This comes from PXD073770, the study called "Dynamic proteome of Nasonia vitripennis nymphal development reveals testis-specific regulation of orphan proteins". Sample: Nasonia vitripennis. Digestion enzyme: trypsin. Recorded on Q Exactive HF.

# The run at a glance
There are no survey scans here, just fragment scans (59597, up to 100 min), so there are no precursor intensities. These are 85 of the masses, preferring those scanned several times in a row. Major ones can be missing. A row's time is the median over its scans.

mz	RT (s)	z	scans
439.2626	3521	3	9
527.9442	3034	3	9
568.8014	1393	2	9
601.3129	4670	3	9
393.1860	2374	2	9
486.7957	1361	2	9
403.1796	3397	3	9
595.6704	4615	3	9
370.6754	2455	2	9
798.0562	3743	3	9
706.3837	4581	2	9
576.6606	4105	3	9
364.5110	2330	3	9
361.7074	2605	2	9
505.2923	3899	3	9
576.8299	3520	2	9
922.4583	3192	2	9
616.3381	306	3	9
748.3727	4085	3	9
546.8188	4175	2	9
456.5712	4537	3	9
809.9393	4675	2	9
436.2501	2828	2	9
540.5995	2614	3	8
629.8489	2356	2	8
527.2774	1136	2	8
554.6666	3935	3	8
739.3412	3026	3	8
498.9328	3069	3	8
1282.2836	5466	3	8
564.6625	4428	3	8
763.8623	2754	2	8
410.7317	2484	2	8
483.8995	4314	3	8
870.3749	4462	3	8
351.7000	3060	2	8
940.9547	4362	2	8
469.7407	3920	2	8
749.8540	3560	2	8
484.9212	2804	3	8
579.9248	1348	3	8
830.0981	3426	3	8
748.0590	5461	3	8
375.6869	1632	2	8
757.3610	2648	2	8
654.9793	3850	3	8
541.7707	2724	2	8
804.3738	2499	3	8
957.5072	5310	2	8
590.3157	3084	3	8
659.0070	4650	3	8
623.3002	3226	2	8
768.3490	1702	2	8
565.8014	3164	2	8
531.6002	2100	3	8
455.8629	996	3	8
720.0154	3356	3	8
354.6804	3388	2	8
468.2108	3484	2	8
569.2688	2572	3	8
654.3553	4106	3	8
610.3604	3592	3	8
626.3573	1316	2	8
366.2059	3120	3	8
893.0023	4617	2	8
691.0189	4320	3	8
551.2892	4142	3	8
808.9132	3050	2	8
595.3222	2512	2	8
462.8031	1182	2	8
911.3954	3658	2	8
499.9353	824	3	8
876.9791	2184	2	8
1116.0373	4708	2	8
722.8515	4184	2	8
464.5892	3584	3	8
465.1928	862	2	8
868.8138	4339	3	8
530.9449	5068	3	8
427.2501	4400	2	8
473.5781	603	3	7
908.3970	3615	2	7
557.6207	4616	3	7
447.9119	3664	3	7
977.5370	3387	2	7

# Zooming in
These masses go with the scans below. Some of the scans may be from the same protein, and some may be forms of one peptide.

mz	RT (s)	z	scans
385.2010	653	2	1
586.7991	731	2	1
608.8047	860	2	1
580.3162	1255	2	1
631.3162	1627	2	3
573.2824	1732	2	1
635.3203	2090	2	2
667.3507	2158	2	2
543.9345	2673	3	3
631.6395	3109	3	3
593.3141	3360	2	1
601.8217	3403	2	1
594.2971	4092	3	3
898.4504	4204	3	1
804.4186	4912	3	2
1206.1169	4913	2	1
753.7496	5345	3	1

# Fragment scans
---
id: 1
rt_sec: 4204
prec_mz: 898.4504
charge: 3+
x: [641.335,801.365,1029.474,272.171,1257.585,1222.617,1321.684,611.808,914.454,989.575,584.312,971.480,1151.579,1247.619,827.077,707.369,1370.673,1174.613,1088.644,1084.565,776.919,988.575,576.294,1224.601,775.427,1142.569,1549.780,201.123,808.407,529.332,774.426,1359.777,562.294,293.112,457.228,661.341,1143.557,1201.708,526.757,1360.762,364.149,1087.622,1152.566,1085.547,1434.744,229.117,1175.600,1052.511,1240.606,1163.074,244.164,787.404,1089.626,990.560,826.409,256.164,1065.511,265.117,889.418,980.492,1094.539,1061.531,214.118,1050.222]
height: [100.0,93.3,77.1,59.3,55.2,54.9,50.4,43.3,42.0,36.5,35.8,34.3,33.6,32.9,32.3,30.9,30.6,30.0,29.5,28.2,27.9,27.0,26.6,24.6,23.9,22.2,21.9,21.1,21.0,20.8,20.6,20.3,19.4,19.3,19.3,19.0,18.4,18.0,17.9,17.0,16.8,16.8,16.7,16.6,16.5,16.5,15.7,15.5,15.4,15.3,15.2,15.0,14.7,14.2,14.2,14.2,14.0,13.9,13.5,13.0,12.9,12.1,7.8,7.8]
Peptide candidates: {"ALAAENPDRNVAVLDIDIC[Carbamidomethyl]GPSQPR selected as M+2": "90%"}
Fragment annotation:
| m/z | ion |
|---|---|
| 641.335 | y6 |
| 801.365 | y7 |
| 1029.474 | y9 |
| 272.171 | y2 |
| 1257.585 | y11 |
| 1222.617 | b12 |
| 1321.684 | b13 |
| 611.808 | b12²⁺ |
| 914.454 | y8 |
| 584.312 | y5 |
| 1151.579 | b11 |
| 1370.673 | y12 |
| 576.294 | b11²⁺ |
| 1142.569 | y10 |
| 1549.780 | b15 |
| 201.123 | LD-CO internal |
| 457.228 | LDID internal |
| 661.341 | b13²⁺ |
| 526.757 | b10²⁺ |
| 1434.744 | b14 |
| 229.117 | LD internal |
| 1052.511 | b10 |
| 256.164 | b3 |
| 1094.539 | b21-NH3²⁺ |
| 1061.531 | y19²⁺ |
| 214.118 | NV internal |

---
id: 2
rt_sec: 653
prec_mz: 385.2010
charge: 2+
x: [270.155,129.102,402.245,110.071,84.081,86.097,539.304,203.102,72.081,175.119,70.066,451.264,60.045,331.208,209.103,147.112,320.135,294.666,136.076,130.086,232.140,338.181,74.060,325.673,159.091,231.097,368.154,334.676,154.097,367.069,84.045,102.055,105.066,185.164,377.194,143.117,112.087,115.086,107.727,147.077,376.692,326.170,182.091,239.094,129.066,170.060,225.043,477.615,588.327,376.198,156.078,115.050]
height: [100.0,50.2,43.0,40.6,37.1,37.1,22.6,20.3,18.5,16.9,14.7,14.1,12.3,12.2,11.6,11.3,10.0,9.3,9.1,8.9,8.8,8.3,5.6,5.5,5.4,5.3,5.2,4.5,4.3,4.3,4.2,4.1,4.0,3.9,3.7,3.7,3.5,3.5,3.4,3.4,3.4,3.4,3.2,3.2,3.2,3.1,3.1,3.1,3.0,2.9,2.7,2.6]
Peptide candidates: {"TEHAVGR": "99%"}
Fragment annotation:
| m/z | ion |
|---|---|
| 270.155 | y5²⁺ |
| 402.245 | y4 |
| 110.071 | immonium H |
| 539.304 | y5 |
| 203.102 | a2 |
| 72.081 | immonium V |
| 175.119 | y1 |
| 331.208 | y3 |
| 209.103 | HA internal |
| 232.140 | y2 |
| 74.060 | a1 |
| 325.673 | y6-H2O²⁺ |
| 231.097 | b2 |
| 368.154 | b3 |
| 334.676 | y6²⁺ |
| 84.045 | immonium E-H2O |
| 102.055 | immonium E |
| 112.087 | immonium R-NH3 |
| 376.198 | p-H2O²⁺ |

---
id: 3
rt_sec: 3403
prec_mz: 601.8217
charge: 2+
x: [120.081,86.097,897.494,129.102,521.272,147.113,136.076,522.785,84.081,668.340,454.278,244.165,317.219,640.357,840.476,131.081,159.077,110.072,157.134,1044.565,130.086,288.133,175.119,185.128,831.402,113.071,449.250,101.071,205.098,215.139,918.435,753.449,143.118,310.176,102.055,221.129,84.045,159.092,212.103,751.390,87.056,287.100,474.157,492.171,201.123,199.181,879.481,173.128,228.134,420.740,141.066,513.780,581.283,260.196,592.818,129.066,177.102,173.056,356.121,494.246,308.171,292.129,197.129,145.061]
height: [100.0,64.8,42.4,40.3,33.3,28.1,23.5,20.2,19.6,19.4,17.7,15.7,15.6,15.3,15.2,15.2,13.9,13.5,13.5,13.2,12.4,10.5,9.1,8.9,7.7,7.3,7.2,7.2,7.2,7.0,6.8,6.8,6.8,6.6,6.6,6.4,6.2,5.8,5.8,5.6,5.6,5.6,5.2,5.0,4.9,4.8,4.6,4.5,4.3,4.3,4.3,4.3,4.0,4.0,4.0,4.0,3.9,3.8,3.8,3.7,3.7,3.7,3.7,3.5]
Peptide candidates: {"GTFGSLWHGIK": "99%"}
Fragment annotation:
| m/z | ion |
|---|---|
| 120.081 | immonium F |
| 86.097 | immonium L/I |
| 897.494 | y8 |
| 129.102 | y1-H2O |
| 147.113 | y1 |
| 522.785 | y9²⁺ |
| 84.081 | immonium K-NH3 |
| 454.278 | y4 |
| 317.219 | y3 |
| 640.357 | y5 |
| 840.476 | y7 |
| 131.081 | a2 |
| 159.077 | b2 |
| 110.072 | immonium H |
| 1044.565 | y9 |
| 130.086 | y1-NH3 |
| 288.133 | b3-H2O |
| 449.250 | y8²⁺ |
| 205.098 | FG internal |
| 753.449 | y6 |
| 159.092 | immonium W |
| 201.123 | SL internal |
| 879.481 | y8-H2O |
| 173.128 | SL-CO internal |
| 420.740 | y7²⁺ |
| 141.066 | b2-H2O |
| 513.780 | y9-H2O²⁺ |
| 260.196 | y2 |
| 592.818 | p-H2O²⁺ |
| 177.102 | FG-CO internal |
| 308.171 | HGI internal |
| 292.129 | FGS internal |
| 145.061 | GS internal |

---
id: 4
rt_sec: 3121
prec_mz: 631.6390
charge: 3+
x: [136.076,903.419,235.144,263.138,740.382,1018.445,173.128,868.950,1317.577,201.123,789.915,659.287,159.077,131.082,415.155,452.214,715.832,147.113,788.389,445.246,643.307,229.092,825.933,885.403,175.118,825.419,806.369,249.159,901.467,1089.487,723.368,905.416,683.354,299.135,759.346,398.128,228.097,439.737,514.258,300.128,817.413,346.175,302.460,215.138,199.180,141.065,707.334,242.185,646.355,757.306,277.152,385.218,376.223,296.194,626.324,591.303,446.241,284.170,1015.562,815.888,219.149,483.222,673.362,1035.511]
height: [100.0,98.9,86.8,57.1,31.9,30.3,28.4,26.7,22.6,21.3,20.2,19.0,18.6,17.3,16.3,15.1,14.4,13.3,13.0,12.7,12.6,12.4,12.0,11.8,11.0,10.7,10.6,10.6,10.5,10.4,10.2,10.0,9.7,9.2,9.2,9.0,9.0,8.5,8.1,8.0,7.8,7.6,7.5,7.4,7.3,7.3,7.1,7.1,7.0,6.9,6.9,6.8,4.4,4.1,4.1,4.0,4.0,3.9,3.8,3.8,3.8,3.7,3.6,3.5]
Peptide candidates: {"VYLSIGGNADPYEETHK": "99%"}
Fragment annotation:
| m/z | ion |
|---|---|
| 136.076 | immonium Y |
| 903.419 | y7 |
| 235.144 | a2 |
| 263.138 | b2 |
| 1018.445 | y8 |
| 173.128 | LS-CO internal |
| 1317.577 | y12 |
| 201.123 | LS internal |
| 659.287 | y12²⁺ |
| 452.214 | y7²⁺ |
| 715.832 | y13²⁺ |
| 147.113 | y1 |
| 445.246 | b4-H2O |
| 643.307 | y5 |
| 229.092 | GGN internal |
| 885.403 | y7-H2O |
| 806.369 | y6 |
| 249.159 | YL-CO internal |
| 1089.487 | y9 |
| 759.346 | y14²⁺ |
| 514.258 | y4 |
| 300.128 | GGNA internal |
| 277.152 | YL internal |
| 385.218 | y3 |
| 376.223 | b3 |
| 284.170 | y2 |
| 815.888 | y15²⁺ |

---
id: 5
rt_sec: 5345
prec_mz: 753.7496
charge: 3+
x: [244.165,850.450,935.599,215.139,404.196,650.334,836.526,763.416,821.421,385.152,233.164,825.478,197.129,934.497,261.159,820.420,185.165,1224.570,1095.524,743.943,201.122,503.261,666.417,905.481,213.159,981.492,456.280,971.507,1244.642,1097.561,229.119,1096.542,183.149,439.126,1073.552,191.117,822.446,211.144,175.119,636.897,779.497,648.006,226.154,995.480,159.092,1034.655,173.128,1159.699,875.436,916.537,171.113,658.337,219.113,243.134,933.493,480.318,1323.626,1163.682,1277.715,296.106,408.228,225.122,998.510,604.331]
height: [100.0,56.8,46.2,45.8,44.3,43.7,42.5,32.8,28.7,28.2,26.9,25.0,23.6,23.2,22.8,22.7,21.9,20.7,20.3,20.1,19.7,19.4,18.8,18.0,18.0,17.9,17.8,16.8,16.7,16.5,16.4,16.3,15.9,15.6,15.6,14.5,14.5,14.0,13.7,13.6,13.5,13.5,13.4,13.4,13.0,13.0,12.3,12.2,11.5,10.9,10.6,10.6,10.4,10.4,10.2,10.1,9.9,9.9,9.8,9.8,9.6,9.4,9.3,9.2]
Peptide candidates: {"KVDIPILGVVENMSIFVC[Carbamidomethyl]PK selected as M+1": "99%"}
Fragment annotation:
| m/z | ion |
|---|---|
| 244.165 | y2 |
| 850.450 | y7 |
| 935.599 | b9 |
| 404.196 | y3 |
| 650.334 | y5 |
| 836.526 | b8 |
| 763.416 | y6 |
| 233.164 | IF-CO internal |
| 261.159 | IF internal |
| 1224.570 | y10 |
| 1095.524 | y9 |
| 201.122 | SI internal |
| 503.261 | y4 |
| 666.417 | b6 |
| 981.492 | y8 |
| 456.280 | b4 |
| 229.119 | DI internal |
| 211.144 | b2-NH3 |
| 779.497 | b7 |
| 226.154 | y2-H2O |
| 1034.655 | b10 |
| 173.128 | SI-CO internal |
| 171.113 | LG internal |
| 480.318 | PILGV internal |
| 1323.626 | y11 |
| 1163.682 | b11 |

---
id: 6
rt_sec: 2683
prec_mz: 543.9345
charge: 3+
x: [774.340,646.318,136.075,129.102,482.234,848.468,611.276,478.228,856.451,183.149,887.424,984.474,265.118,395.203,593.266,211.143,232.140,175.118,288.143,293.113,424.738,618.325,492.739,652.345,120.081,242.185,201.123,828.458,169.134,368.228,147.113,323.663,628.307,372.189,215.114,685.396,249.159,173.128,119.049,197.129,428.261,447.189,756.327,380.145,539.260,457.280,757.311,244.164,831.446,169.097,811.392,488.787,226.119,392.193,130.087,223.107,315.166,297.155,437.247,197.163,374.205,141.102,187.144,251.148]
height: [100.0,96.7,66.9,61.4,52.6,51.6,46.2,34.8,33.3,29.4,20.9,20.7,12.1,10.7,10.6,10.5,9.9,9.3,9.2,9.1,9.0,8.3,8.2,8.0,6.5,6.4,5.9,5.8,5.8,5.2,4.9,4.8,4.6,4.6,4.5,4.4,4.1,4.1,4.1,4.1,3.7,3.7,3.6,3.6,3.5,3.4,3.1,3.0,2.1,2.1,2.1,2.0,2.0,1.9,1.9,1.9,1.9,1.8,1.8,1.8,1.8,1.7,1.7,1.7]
Peptide candidates: {"KADYPAPIYESYGR": "99%"}
Fragment annotation:
| m/z | ion |
|---|---|
| 774.340 | y6 |
| 646.318 | b6 |
| 136.075 | immonium Y |
| 482.234 | y4 |
| 611.276 | y5 |
| 478.228 | b4 |
| 856.451 | b8 |
| 183.149 | PI-CO internal |
| 887.424 | y7 |
| 984.474 | y8 |
| 265.118 | YE-CO internal |
| 395.203 | y3 |
| 593.266 | y5-H2O |
| 211.143 | PI internal |
| 232.140 | y2 |
| 175.118 | y1 |
| 288.143 | b5²⁺ |
| 293.113 | YE internal |
| 618.325 | a6 |
| 492.739 | y8²⁺ |
| 828.458 | a8 |
| 323.663 | b6²⁺ |
| 628.307 | b6-H2O |
| 372.189 | b7²⁺ |
| 215.114 | y2-NH3 |
| 447.189 | ADYP internal |
| 756.327 | y6-H2O |
| 380.145 | YES internal |
| 757.311 | y6-NH3 |
| 169.097 | PA internal |
| 315.166 | b3 |
| 297.155 | b3-H2O |
| 374.205 | PIY internal |
| 141.102 | PA-CO internal |

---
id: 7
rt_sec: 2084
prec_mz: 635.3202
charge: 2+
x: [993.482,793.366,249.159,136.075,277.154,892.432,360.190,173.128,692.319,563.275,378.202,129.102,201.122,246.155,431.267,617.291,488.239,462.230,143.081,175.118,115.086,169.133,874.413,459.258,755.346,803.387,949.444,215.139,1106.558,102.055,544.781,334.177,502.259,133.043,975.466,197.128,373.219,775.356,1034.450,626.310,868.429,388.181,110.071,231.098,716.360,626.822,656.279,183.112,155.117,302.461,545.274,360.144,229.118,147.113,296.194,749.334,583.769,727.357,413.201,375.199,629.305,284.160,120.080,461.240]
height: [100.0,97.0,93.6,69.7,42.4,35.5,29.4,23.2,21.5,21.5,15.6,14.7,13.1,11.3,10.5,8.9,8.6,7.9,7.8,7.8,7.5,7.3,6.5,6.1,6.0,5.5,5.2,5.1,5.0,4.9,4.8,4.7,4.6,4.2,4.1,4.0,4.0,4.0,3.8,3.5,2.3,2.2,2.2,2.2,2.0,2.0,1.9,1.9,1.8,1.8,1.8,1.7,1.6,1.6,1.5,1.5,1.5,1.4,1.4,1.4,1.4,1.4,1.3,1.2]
Peptide candidates: {"YLTVTETSEAR": "99%"}
Fragment annotation:
| m/z | ion |
|---|---|
| 993.482 | y9 |
| 793.366 | y7 |
| 249.159 | a2 |
| 136.075 | immonium Y |
| 277.154 | b2 |
| 892.432 | y8 |
| 360.190 | b3-H2O |
| 173.128 | TV-CO internal |
| 692.319 | y6 |
| 563.275 | y5 |
| 378.202 | b3 |
| 201.122 | TV internal |
| 246.155 | y2 |
| 488.239 | y9-H2O²⁺ |
| 462.230 | y4 |
| 175.118 | y1 |
| 459.258 | b4-H2O |
| 215.139 | LT internal |
| 1106.558 | y10 |
| 102.055 | immonium E |
| 544.781 | y10-H2O²⁺ |
| 975.466 | y9-H2O |
| 197.128 | LT-H2O internal |
| 775.356 | y7-H2O |
| 626.310 | p-H2O²⁺ |
| 388.181 | y7-H2O²⁺ |
| 231.098 | TE internal |
| 183.112 | TV-H2O internal |
| 375.199 | y3 |

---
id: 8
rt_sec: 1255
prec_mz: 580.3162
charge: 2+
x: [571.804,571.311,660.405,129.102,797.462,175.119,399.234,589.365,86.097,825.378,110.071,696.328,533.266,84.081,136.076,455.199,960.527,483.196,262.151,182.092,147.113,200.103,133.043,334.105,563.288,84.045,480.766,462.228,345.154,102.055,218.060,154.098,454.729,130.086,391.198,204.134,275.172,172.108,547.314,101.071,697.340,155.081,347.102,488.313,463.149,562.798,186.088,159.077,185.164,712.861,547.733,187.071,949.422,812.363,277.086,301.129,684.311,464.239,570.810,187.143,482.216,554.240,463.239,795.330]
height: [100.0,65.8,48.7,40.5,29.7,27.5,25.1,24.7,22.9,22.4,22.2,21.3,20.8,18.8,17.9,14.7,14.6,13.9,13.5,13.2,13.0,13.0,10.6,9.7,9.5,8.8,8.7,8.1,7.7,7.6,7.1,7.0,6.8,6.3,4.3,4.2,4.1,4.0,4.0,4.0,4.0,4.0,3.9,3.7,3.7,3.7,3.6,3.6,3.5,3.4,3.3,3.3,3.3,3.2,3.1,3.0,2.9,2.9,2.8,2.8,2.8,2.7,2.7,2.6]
Peptide candidates: {"QAYHATTVIR": "99%"}
Fragment annotation:
| m/z | ion |
|---|---|
| 571.804 | p-NH3²⁺ |
| 571.311 | p-H2O²⁺ |
| 660.405 | y6 |
| 797.462 | y7 |
| 175.119 | y1 |
| 399.234 | y7²⁺ |
| 589.365 | y5 |
| 86.097 | immonium L/I |
| 110.071 | immonium H |
| 136.076 | immonium Y |
| 960.527 | y8 |
| 483.196 | b4-NH3 |
| 182.092 | b2-H2O |
| 200.103 | b2 |
| 84.045 | immonium Q-NH3 |
| 480.766 | y8²⁺ |
| 345.154 | b3-H2O |
| 172.108 | a2 |
| 101.071 | a1 |
| 488.313 | y4 |
| 301.129 | YH internal |
| 482.216 | b4-H2O |
| 554.240 | b5-NH3 |
Apparently also in the isolation window: DAM[Oxidation]EYAAESR, 2+, precursor 579.74. Ions: b2 187.071, y2 262.151, b3 334.105, y4 462.228, b4 463.149, y5 533.266, y6 696.328, y7 825.378

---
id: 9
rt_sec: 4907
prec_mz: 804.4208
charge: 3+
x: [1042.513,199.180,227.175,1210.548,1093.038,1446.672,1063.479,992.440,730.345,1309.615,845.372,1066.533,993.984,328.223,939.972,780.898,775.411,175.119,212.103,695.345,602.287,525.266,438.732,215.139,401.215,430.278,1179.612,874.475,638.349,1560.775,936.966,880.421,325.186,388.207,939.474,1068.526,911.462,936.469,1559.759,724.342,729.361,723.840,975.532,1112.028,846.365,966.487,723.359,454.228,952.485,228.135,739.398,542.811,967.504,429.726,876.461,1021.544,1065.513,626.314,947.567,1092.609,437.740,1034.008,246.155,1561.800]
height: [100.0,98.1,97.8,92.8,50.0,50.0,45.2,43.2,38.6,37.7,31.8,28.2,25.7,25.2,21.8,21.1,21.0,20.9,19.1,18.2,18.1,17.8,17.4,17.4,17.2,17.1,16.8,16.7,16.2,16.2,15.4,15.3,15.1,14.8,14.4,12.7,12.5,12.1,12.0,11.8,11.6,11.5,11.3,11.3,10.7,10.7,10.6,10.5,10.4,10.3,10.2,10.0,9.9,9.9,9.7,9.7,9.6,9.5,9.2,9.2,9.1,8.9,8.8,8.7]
Peptide candidates: {"LLTPNLEAIHVFAFDQSNPER": "99%"}
Fragment annotation:
| m/z | ion |
|---|---|
| 1042.513 | y18²⁺ |
| 199.180 | a2 |
| 227.175 | b2 |
| 1210.548 | y10 |
| 1093.038 | y19²⁺ |
| 1446.672 | y12 |
| 1063.479 | y9 |
| 992.440 | y8 |
| 730.345 | y6 |
| 1309.615 | y11 |
| 845.372 | y7 |
| 993.984 | y17²⁺ |
| 328.223 | b3 |
| 175.119 | y1 |
| 212.103 | PN internal |
| 695.345 | y18³⁺ |
| 602.287 | y5 |
| 525.266 | PNLEA internal |
| 215.139 | LT internal |
| 401.215 | y3 |
| 638.349 | PNLEAI internal |
| 1560.775 | y13 iso1 |
| 936.966 | y16²⁺ |
| 880.421 | y15²⁺ |
| 325.186 | PNL internal |
| 1559.759 | y13 |
| 724.342 | y12²⁺ iso1 |
| 723.840 | y12²⁺ |
| 454.228 | PNLE internal |
| 228.135 | NL internal |
| 542.811 | b10-H2O²⁺ |
| 1034.008 | y18-NH3²⁺ |

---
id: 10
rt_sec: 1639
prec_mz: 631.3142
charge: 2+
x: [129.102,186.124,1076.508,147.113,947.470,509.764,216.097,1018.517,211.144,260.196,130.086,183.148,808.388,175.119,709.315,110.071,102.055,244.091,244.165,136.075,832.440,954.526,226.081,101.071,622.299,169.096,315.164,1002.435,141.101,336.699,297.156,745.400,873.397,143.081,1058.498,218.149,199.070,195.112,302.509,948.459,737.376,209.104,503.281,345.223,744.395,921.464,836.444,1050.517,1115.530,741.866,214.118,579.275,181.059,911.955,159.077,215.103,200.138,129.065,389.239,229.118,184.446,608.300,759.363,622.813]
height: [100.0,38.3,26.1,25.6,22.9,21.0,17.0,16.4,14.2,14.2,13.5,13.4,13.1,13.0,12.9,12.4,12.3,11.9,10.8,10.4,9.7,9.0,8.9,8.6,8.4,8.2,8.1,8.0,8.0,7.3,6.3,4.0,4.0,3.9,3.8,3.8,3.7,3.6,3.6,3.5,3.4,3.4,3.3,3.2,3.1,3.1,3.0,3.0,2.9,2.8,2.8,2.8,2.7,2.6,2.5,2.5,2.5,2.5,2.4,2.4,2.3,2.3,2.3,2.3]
Peptide candidates: {"GKEDSLENEIK": "90%"}
Fragment annotation:
| m/z | ion |
|---|---|
| 129.102 | y1-H2O |
| 186.124 | b2 |
| 1076.508 | y9 |
| 147.113 | y1 |
| 947.470 | y8 |
| 260.196 | y2 |
| 130.086 | y1-NH3 |
| 102.055 | immonium E |
| 832.440 | y7 |
| 169.096 | b2-NH3 |
| 315.164 | b3 |
| 1002.435 | b9 |
| 297.156 | b3-H2O |
| 745.400 | y6 |
| 873.397 | b8 |
| 1058.498 | y9-H2O |
| 503.281 | y4 |
| 1115.530 | b10 |
| 389.239 | y3 |

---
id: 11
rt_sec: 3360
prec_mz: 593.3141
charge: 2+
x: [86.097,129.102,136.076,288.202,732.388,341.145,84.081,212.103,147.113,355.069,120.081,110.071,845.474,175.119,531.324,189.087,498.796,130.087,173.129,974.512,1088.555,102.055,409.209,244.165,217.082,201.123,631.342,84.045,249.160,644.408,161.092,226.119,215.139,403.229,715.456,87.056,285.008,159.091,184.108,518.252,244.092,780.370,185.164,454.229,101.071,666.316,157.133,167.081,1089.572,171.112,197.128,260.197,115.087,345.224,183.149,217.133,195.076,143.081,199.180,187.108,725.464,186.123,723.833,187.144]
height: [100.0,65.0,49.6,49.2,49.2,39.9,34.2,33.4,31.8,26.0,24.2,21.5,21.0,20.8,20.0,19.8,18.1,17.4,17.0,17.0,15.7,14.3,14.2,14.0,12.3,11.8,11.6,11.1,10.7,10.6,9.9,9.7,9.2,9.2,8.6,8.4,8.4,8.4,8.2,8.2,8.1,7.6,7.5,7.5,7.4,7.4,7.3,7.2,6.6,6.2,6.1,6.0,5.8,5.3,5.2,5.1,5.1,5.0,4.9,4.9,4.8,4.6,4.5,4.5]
Peptide candidates: {"PNEITIDDLR": "90%"}
Fragment annotation:
| m/z | ion |
|---|---|
| 86.097 | immonium L/I |
| 288.202 | y2 |
| 732.388 | y6 |
| 341.145 | b3 |
| 212.103 | b2 |
| 845.474 | y7 |
| 175.119 | y1 |
| 974.512 | y8 |
| 1088.555 | y9 |
| 102.055 | immonium E |
| 631.342 | y5 |
| 84.045 | immonium E-H2O |
| 403.229 | y3 |
| 87.056 | immonium N |
| 184.108 | a2 |
| 518.252 | y4 |
| 454.229 | b4 |
| 195.076 | b2-NH3 |

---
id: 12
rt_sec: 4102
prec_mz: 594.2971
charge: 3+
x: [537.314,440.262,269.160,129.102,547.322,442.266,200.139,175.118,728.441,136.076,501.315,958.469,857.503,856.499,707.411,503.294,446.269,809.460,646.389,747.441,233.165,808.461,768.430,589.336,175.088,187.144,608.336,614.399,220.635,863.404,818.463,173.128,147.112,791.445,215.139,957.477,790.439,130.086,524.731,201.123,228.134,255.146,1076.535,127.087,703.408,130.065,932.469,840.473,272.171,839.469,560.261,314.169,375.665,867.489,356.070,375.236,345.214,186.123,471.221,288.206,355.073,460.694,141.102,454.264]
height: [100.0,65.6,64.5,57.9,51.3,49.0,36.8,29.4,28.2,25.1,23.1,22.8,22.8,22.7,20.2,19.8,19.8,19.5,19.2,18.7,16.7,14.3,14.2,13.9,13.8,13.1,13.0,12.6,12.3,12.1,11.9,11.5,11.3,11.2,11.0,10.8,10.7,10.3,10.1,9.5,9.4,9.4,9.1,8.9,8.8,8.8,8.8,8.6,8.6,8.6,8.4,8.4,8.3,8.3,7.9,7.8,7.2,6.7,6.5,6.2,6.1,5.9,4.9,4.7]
Peptide candidates: no peptide assigned

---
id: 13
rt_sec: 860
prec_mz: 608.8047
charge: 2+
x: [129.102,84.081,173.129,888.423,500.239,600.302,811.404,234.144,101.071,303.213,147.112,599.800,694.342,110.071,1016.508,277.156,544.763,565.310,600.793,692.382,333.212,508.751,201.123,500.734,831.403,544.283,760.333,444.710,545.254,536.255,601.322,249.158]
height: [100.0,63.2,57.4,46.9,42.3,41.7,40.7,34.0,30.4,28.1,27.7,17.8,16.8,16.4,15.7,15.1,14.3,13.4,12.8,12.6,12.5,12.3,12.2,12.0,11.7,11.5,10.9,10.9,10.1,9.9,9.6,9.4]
Peptide candidates: {"SLQGHEFDRK": "99%"}
Fragment annotation:
| m/z | ion |
|---|---|
| 129.102 | y1-H2O |
| 84.081 | immonium K-NH3 |
| 173.129 | a2 |
| 888.423 | y7 |
| 500.239 | y8-NH3²⁺ |
| 600.302 | p-NH3²⁺ |
| 101.071 | immonium Q |
| 303.213 | y2 |
| 147.112 | y1 |
| 599.800 | p-H2O²⁺ |
| 694.342 | y5 |
| 110.071 | immonium H |
| 1016.508 | y8 |
| 565.310 | y4 |
| 508.751 | y8²⁺ |
| 201.123 | b2 |
| 831.403 | y6 |

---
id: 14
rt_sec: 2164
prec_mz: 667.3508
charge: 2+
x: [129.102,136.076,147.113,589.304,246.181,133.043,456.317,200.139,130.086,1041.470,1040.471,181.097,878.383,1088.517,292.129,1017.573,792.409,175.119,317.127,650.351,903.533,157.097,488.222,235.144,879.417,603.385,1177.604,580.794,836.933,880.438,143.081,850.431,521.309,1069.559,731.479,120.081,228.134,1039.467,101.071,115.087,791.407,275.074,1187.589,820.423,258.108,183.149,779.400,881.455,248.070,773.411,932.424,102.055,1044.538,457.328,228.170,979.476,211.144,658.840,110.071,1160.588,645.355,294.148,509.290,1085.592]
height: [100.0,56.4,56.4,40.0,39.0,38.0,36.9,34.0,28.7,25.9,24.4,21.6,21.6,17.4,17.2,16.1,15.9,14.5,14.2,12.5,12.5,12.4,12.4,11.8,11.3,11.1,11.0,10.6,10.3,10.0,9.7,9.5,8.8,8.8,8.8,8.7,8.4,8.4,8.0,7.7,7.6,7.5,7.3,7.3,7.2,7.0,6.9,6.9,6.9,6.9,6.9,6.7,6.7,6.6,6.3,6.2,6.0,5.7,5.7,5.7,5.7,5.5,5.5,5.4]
Peptide candidates: {"GVC[Carbamidomethyl]NGDKFPIVK": "99%"}
Fragment annotation:
| m/z | ion |
|---|---|
| 129.102 | a2 |
| 147.113 | y1 |
| 589.304 | y10²⁺ |
| 246.181 | y2 |
| 133.043 | immonium C(cam) |
| 456.317 | y4 |
| 130.086 | y1-NH3 |
| 878.383 | b8 |
| 1088.517 | b10 |
| 1017.573 | y9 |
| 317.127 | b3 |
| 903.533 | y8 |
| 157.097 | b2 |
| 488.222 | b9²⁺ |
| 603.385 | y5 |
| 1177.604 | y10 |
| 580.794 | y10-NH3²⁺ |
| 731.479 | y6 |
| 120.081 | immonium F |
| 1187.589 | b11 |
| 183.149 | PI-CO internal |
| 228.170 | y2-H2O |
| 211.144 | PI internal |
| 658.840 | p-NH3²⁺ |
| 509.290 | y9²⁺ |

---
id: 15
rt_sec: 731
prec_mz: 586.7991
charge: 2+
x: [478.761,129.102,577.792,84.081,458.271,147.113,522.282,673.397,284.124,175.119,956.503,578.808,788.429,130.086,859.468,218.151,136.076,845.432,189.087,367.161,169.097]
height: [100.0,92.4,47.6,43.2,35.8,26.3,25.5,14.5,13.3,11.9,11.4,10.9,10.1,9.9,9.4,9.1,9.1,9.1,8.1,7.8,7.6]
Peptide candidates: {"ESPADSKPSVR": "99%"}
Fragment annotation:
| m/z | ion |
|---|---|
| 478.761 | y9²⁺ |
| 577.792 | p-H2O²⁺ |
| 84.081 | immonium K-NH3 |
| 458.271 | y4 |
| 522.282 | y10²⁺ |
| 673.397 | y6 |
| 284.124 | PAD internal |
| 175.119 | y1 |
| 956.503 | y9 |
| 788.429 | y7 |
| 859.468 | y8 |
| 189.087 | a2 |
| 367.161 | b4-H2O |
| 169.097 | PA internal |

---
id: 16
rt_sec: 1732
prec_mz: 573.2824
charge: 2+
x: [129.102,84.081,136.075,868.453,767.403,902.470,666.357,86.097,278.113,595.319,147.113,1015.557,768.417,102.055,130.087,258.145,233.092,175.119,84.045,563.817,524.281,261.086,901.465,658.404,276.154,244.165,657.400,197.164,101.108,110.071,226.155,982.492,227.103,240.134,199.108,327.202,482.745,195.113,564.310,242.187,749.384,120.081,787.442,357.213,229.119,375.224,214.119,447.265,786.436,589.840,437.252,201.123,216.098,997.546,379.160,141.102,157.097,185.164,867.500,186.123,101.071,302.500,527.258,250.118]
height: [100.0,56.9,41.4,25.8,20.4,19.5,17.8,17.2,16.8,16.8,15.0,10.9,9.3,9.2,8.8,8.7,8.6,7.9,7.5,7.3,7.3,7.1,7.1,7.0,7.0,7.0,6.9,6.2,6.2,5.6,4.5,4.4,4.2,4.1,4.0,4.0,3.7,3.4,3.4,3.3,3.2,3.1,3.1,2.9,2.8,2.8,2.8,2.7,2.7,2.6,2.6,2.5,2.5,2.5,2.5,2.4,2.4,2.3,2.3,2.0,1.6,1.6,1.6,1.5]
Peptide candidates: {"YNTTAASVYR": "99%"}
Fragment annotation:
| m/z | ion |
|---|---|
| 136.075 | immonium Y |
| 868.453 | y8 |
| 767.403 | y7 |
| 666.357 | y6 |
| 278.113 | b2 |
| 595.319 | y5 |
| 258.145 | ASV internal |
| 175.119 | y1 |
| 524.281 | y4 |
| 261.086 | b2-NH3 |
| 982.492 | y9 |
| 240.134 | ASV-H2O internal |
| 482.745 | y9-H2O²⁺ |
| 437.252 | y3 |
| 379.160 | b3 |
| 250.118 | a2 |

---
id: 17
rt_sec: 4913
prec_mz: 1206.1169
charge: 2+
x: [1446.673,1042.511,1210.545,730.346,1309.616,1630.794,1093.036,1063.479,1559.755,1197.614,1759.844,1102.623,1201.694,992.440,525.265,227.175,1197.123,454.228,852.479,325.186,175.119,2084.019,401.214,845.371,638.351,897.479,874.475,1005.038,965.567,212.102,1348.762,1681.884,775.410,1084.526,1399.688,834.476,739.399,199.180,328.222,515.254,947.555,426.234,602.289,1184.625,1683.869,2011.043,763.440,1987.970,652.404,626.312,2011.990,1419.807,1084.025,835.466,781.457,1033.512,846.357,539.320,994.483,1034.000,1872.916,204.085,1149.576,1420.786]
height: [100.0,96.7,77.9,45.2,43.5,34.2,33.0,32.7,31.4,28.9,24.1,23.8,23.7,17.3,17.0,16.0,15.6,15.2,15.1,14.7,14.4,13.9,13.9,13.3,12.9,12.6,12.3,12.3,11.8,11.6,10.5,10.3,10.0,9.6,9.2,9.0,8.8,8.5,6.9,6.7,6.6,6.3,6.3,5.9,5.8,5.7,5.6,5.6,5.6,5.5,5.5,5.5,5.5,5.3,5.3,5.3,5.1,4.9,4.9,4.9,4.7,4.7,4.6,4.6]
The same neutral mass as scan 9, at another charge and at about the same time. Shared peaks include that scan's y8, y9, y10, y11, y12, y13, y18²⁺ and y19²⁺.
Peptide candidates: {"LLTPNLEAIHVFAFDQSNPER": "99%"}
Fragment annotation:
| m/z | ion |
|---|---|
| 1446.673 | y12 |
| 1042.511 | y18²⁺ |
| 1210.545 | y10 |
| 730.346 | y6 |
| 1309.616 | y11 |
| 1630.794 | y14 |
| 1093.036 | y19²⁺ |
| 1063.479 | y9 |
| 1559.755 | y13 |
| 1197.614 | p-NH3²⁺ |
| 1759.844 | y15 |
| 1102.623 | b10 |
| 1201.694 | b11 |
| 992.440 | y8 |
| 525.265 | PNLEA internal |
| 227.175 | b2 |
| 1197.123 | p-H2O²⁺ |
| 454.228 | PNLE internal |
| 852.479 | b8 |
| 325.186 | PNL internal |
| 175.119 | y1 |
| 2084.019 | y18 |
| 401.214 | y3 |
| 845.371 | y7 |
| 638.351 | PNLEAI internal |
| 965.567 | b9 |
| 212.102 | PN internal |
| 1348.762 | b12 |
| 1681.884 | b15 |
| 1084.526 | y19-NH3²⁺ |
| 834.476 | b8-H2O |
| 199.180 | a2 |
| 328.222 | b3 |
| 515.254 | y4 |
| 947.555 | b9-H2O |
| 426.234 | LTPN internal |
| 602.289 | y5 |
| 2011.043 | b18 |
| 763.440 | b7-H2O |
| 652.404 | b6 |
| 1419.807 | b13 |
| 1084.025 | y19-H2O²⁺ |
| 1033.512 | y18-H2O²⁺ |
| 539.320 | b5 |
| 1034.000 | y18-NH3²⁺ |
| 1872.916 | y16 |
| 1149.576 | y20²⁺ |

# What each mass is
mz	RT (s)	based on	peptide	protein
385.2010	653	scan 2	TEHAVGR	GH18 domain-containing protein (A0A7M7G1W5)
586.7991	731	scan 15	ESPADSKPSVR	Arf-GAP domain-containing protein (A0A7M7QD39)
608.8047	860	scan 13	SLQGHEFDRK	5'-nucleotidase (A0A7M7TCQ5)
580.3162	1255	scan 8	QAYHATTVIR	Calcium/calmodulin-dependent protein kinase type 1 (A0A7M7HEF1)
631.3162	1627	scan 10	GKEDSLENEIK	Calcium/calmodulin-dependent protein kinase type 1 (A0A7M7HEF1)
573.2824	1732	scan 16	YNTTAASVYR	Arf-GAP domain-containing protein (A0A7M7QD39)
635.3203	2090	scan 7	YLTVTETSEAR	GH18 domain-containing protein (A0A7M7G1W5)
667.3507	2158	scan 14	GVC[Carbamidomethyl]NGDKFPIVK	GH18 domain-containing protein (A0A7M7G1W5)
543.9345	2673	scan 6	KADYPAPIYESYGR	GH18 domain-containing protein (A0A7M7G1W5)
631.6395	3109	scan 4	VYLSIGGNADPYEETHK	GH18 domain-containing protein (A0A7M7G1W5)
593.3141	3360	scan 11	PNEITIDDLR	5'-nucleotidase (A0A7M7TCQ5)
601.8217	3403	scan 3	GTFGSLWHGIK	GH18 domain-containing protein (A0A7M7G1W5)
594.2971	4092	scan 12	no label	-
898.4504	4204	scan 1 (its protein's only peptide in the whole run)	ALAAENPDRNVAVLDIDIC[Carbamidomethyl]GPSQPR selected as M+2	Cytosolic Fe-S cluster assembly factor NUBP1 homolog (A0A7M7ISS5) (rests on one peptide)
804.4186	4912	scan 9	LLTPNLEAIHVFAFDQSNPER	GH18 domain-containing protein (A0A7M7G1W5)
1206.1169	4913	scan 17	LLTPNLEAIHVFAFDQSNPER	GH18 domain-containing protein (A0A7M7G1W5)
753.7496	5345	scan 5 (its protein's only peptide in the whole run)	KVDIPILGVVENMSIFVC[Carbamidomethyl]PK selected as M+1	Cytosolic Fe-S cluster assembly factor NUBP1 homolog (A0A7M7ISS5) (rests on one peptide)

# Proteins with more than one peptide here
- Scans 1 and 5: 2 peptides of Cytosolic Fe-S cluster assembly factor NUBP1 homolog (100124139, A0A7M7ISS5). These scans cover residues 82-106 and 227-246 of its 319 residues.
- Scans 2, 3, 4, 6, 7, 9, 14 and 17: 7 peptides of GH18 domain-containing protein (100115837, A0A7M7G1W5). These scans cover residues 108-135, 170-180, 236-256, 260-273, 349-355 and 420-431 of its 437 residues.
- Scans 8 and 10: 2 peptides of Calcium/calmodulin-dependent protein kinase type 1 (A0A7M7HEF1). These scans cover residues 68-78 and 339-348 of its 397 residues.
- Scans 11 and 13: 2 peptides of 5'-nucleotidase (A0A7M7TCQ5). These scans cover residues 2-11 and 117-126 of its 294 residues.
- Scans 15 and 16: 2 peptides of Arf-GAP domain-containing protein (A0A7M7QD39). These scans cover residues 103-112 and 370-380 of its 419 residues.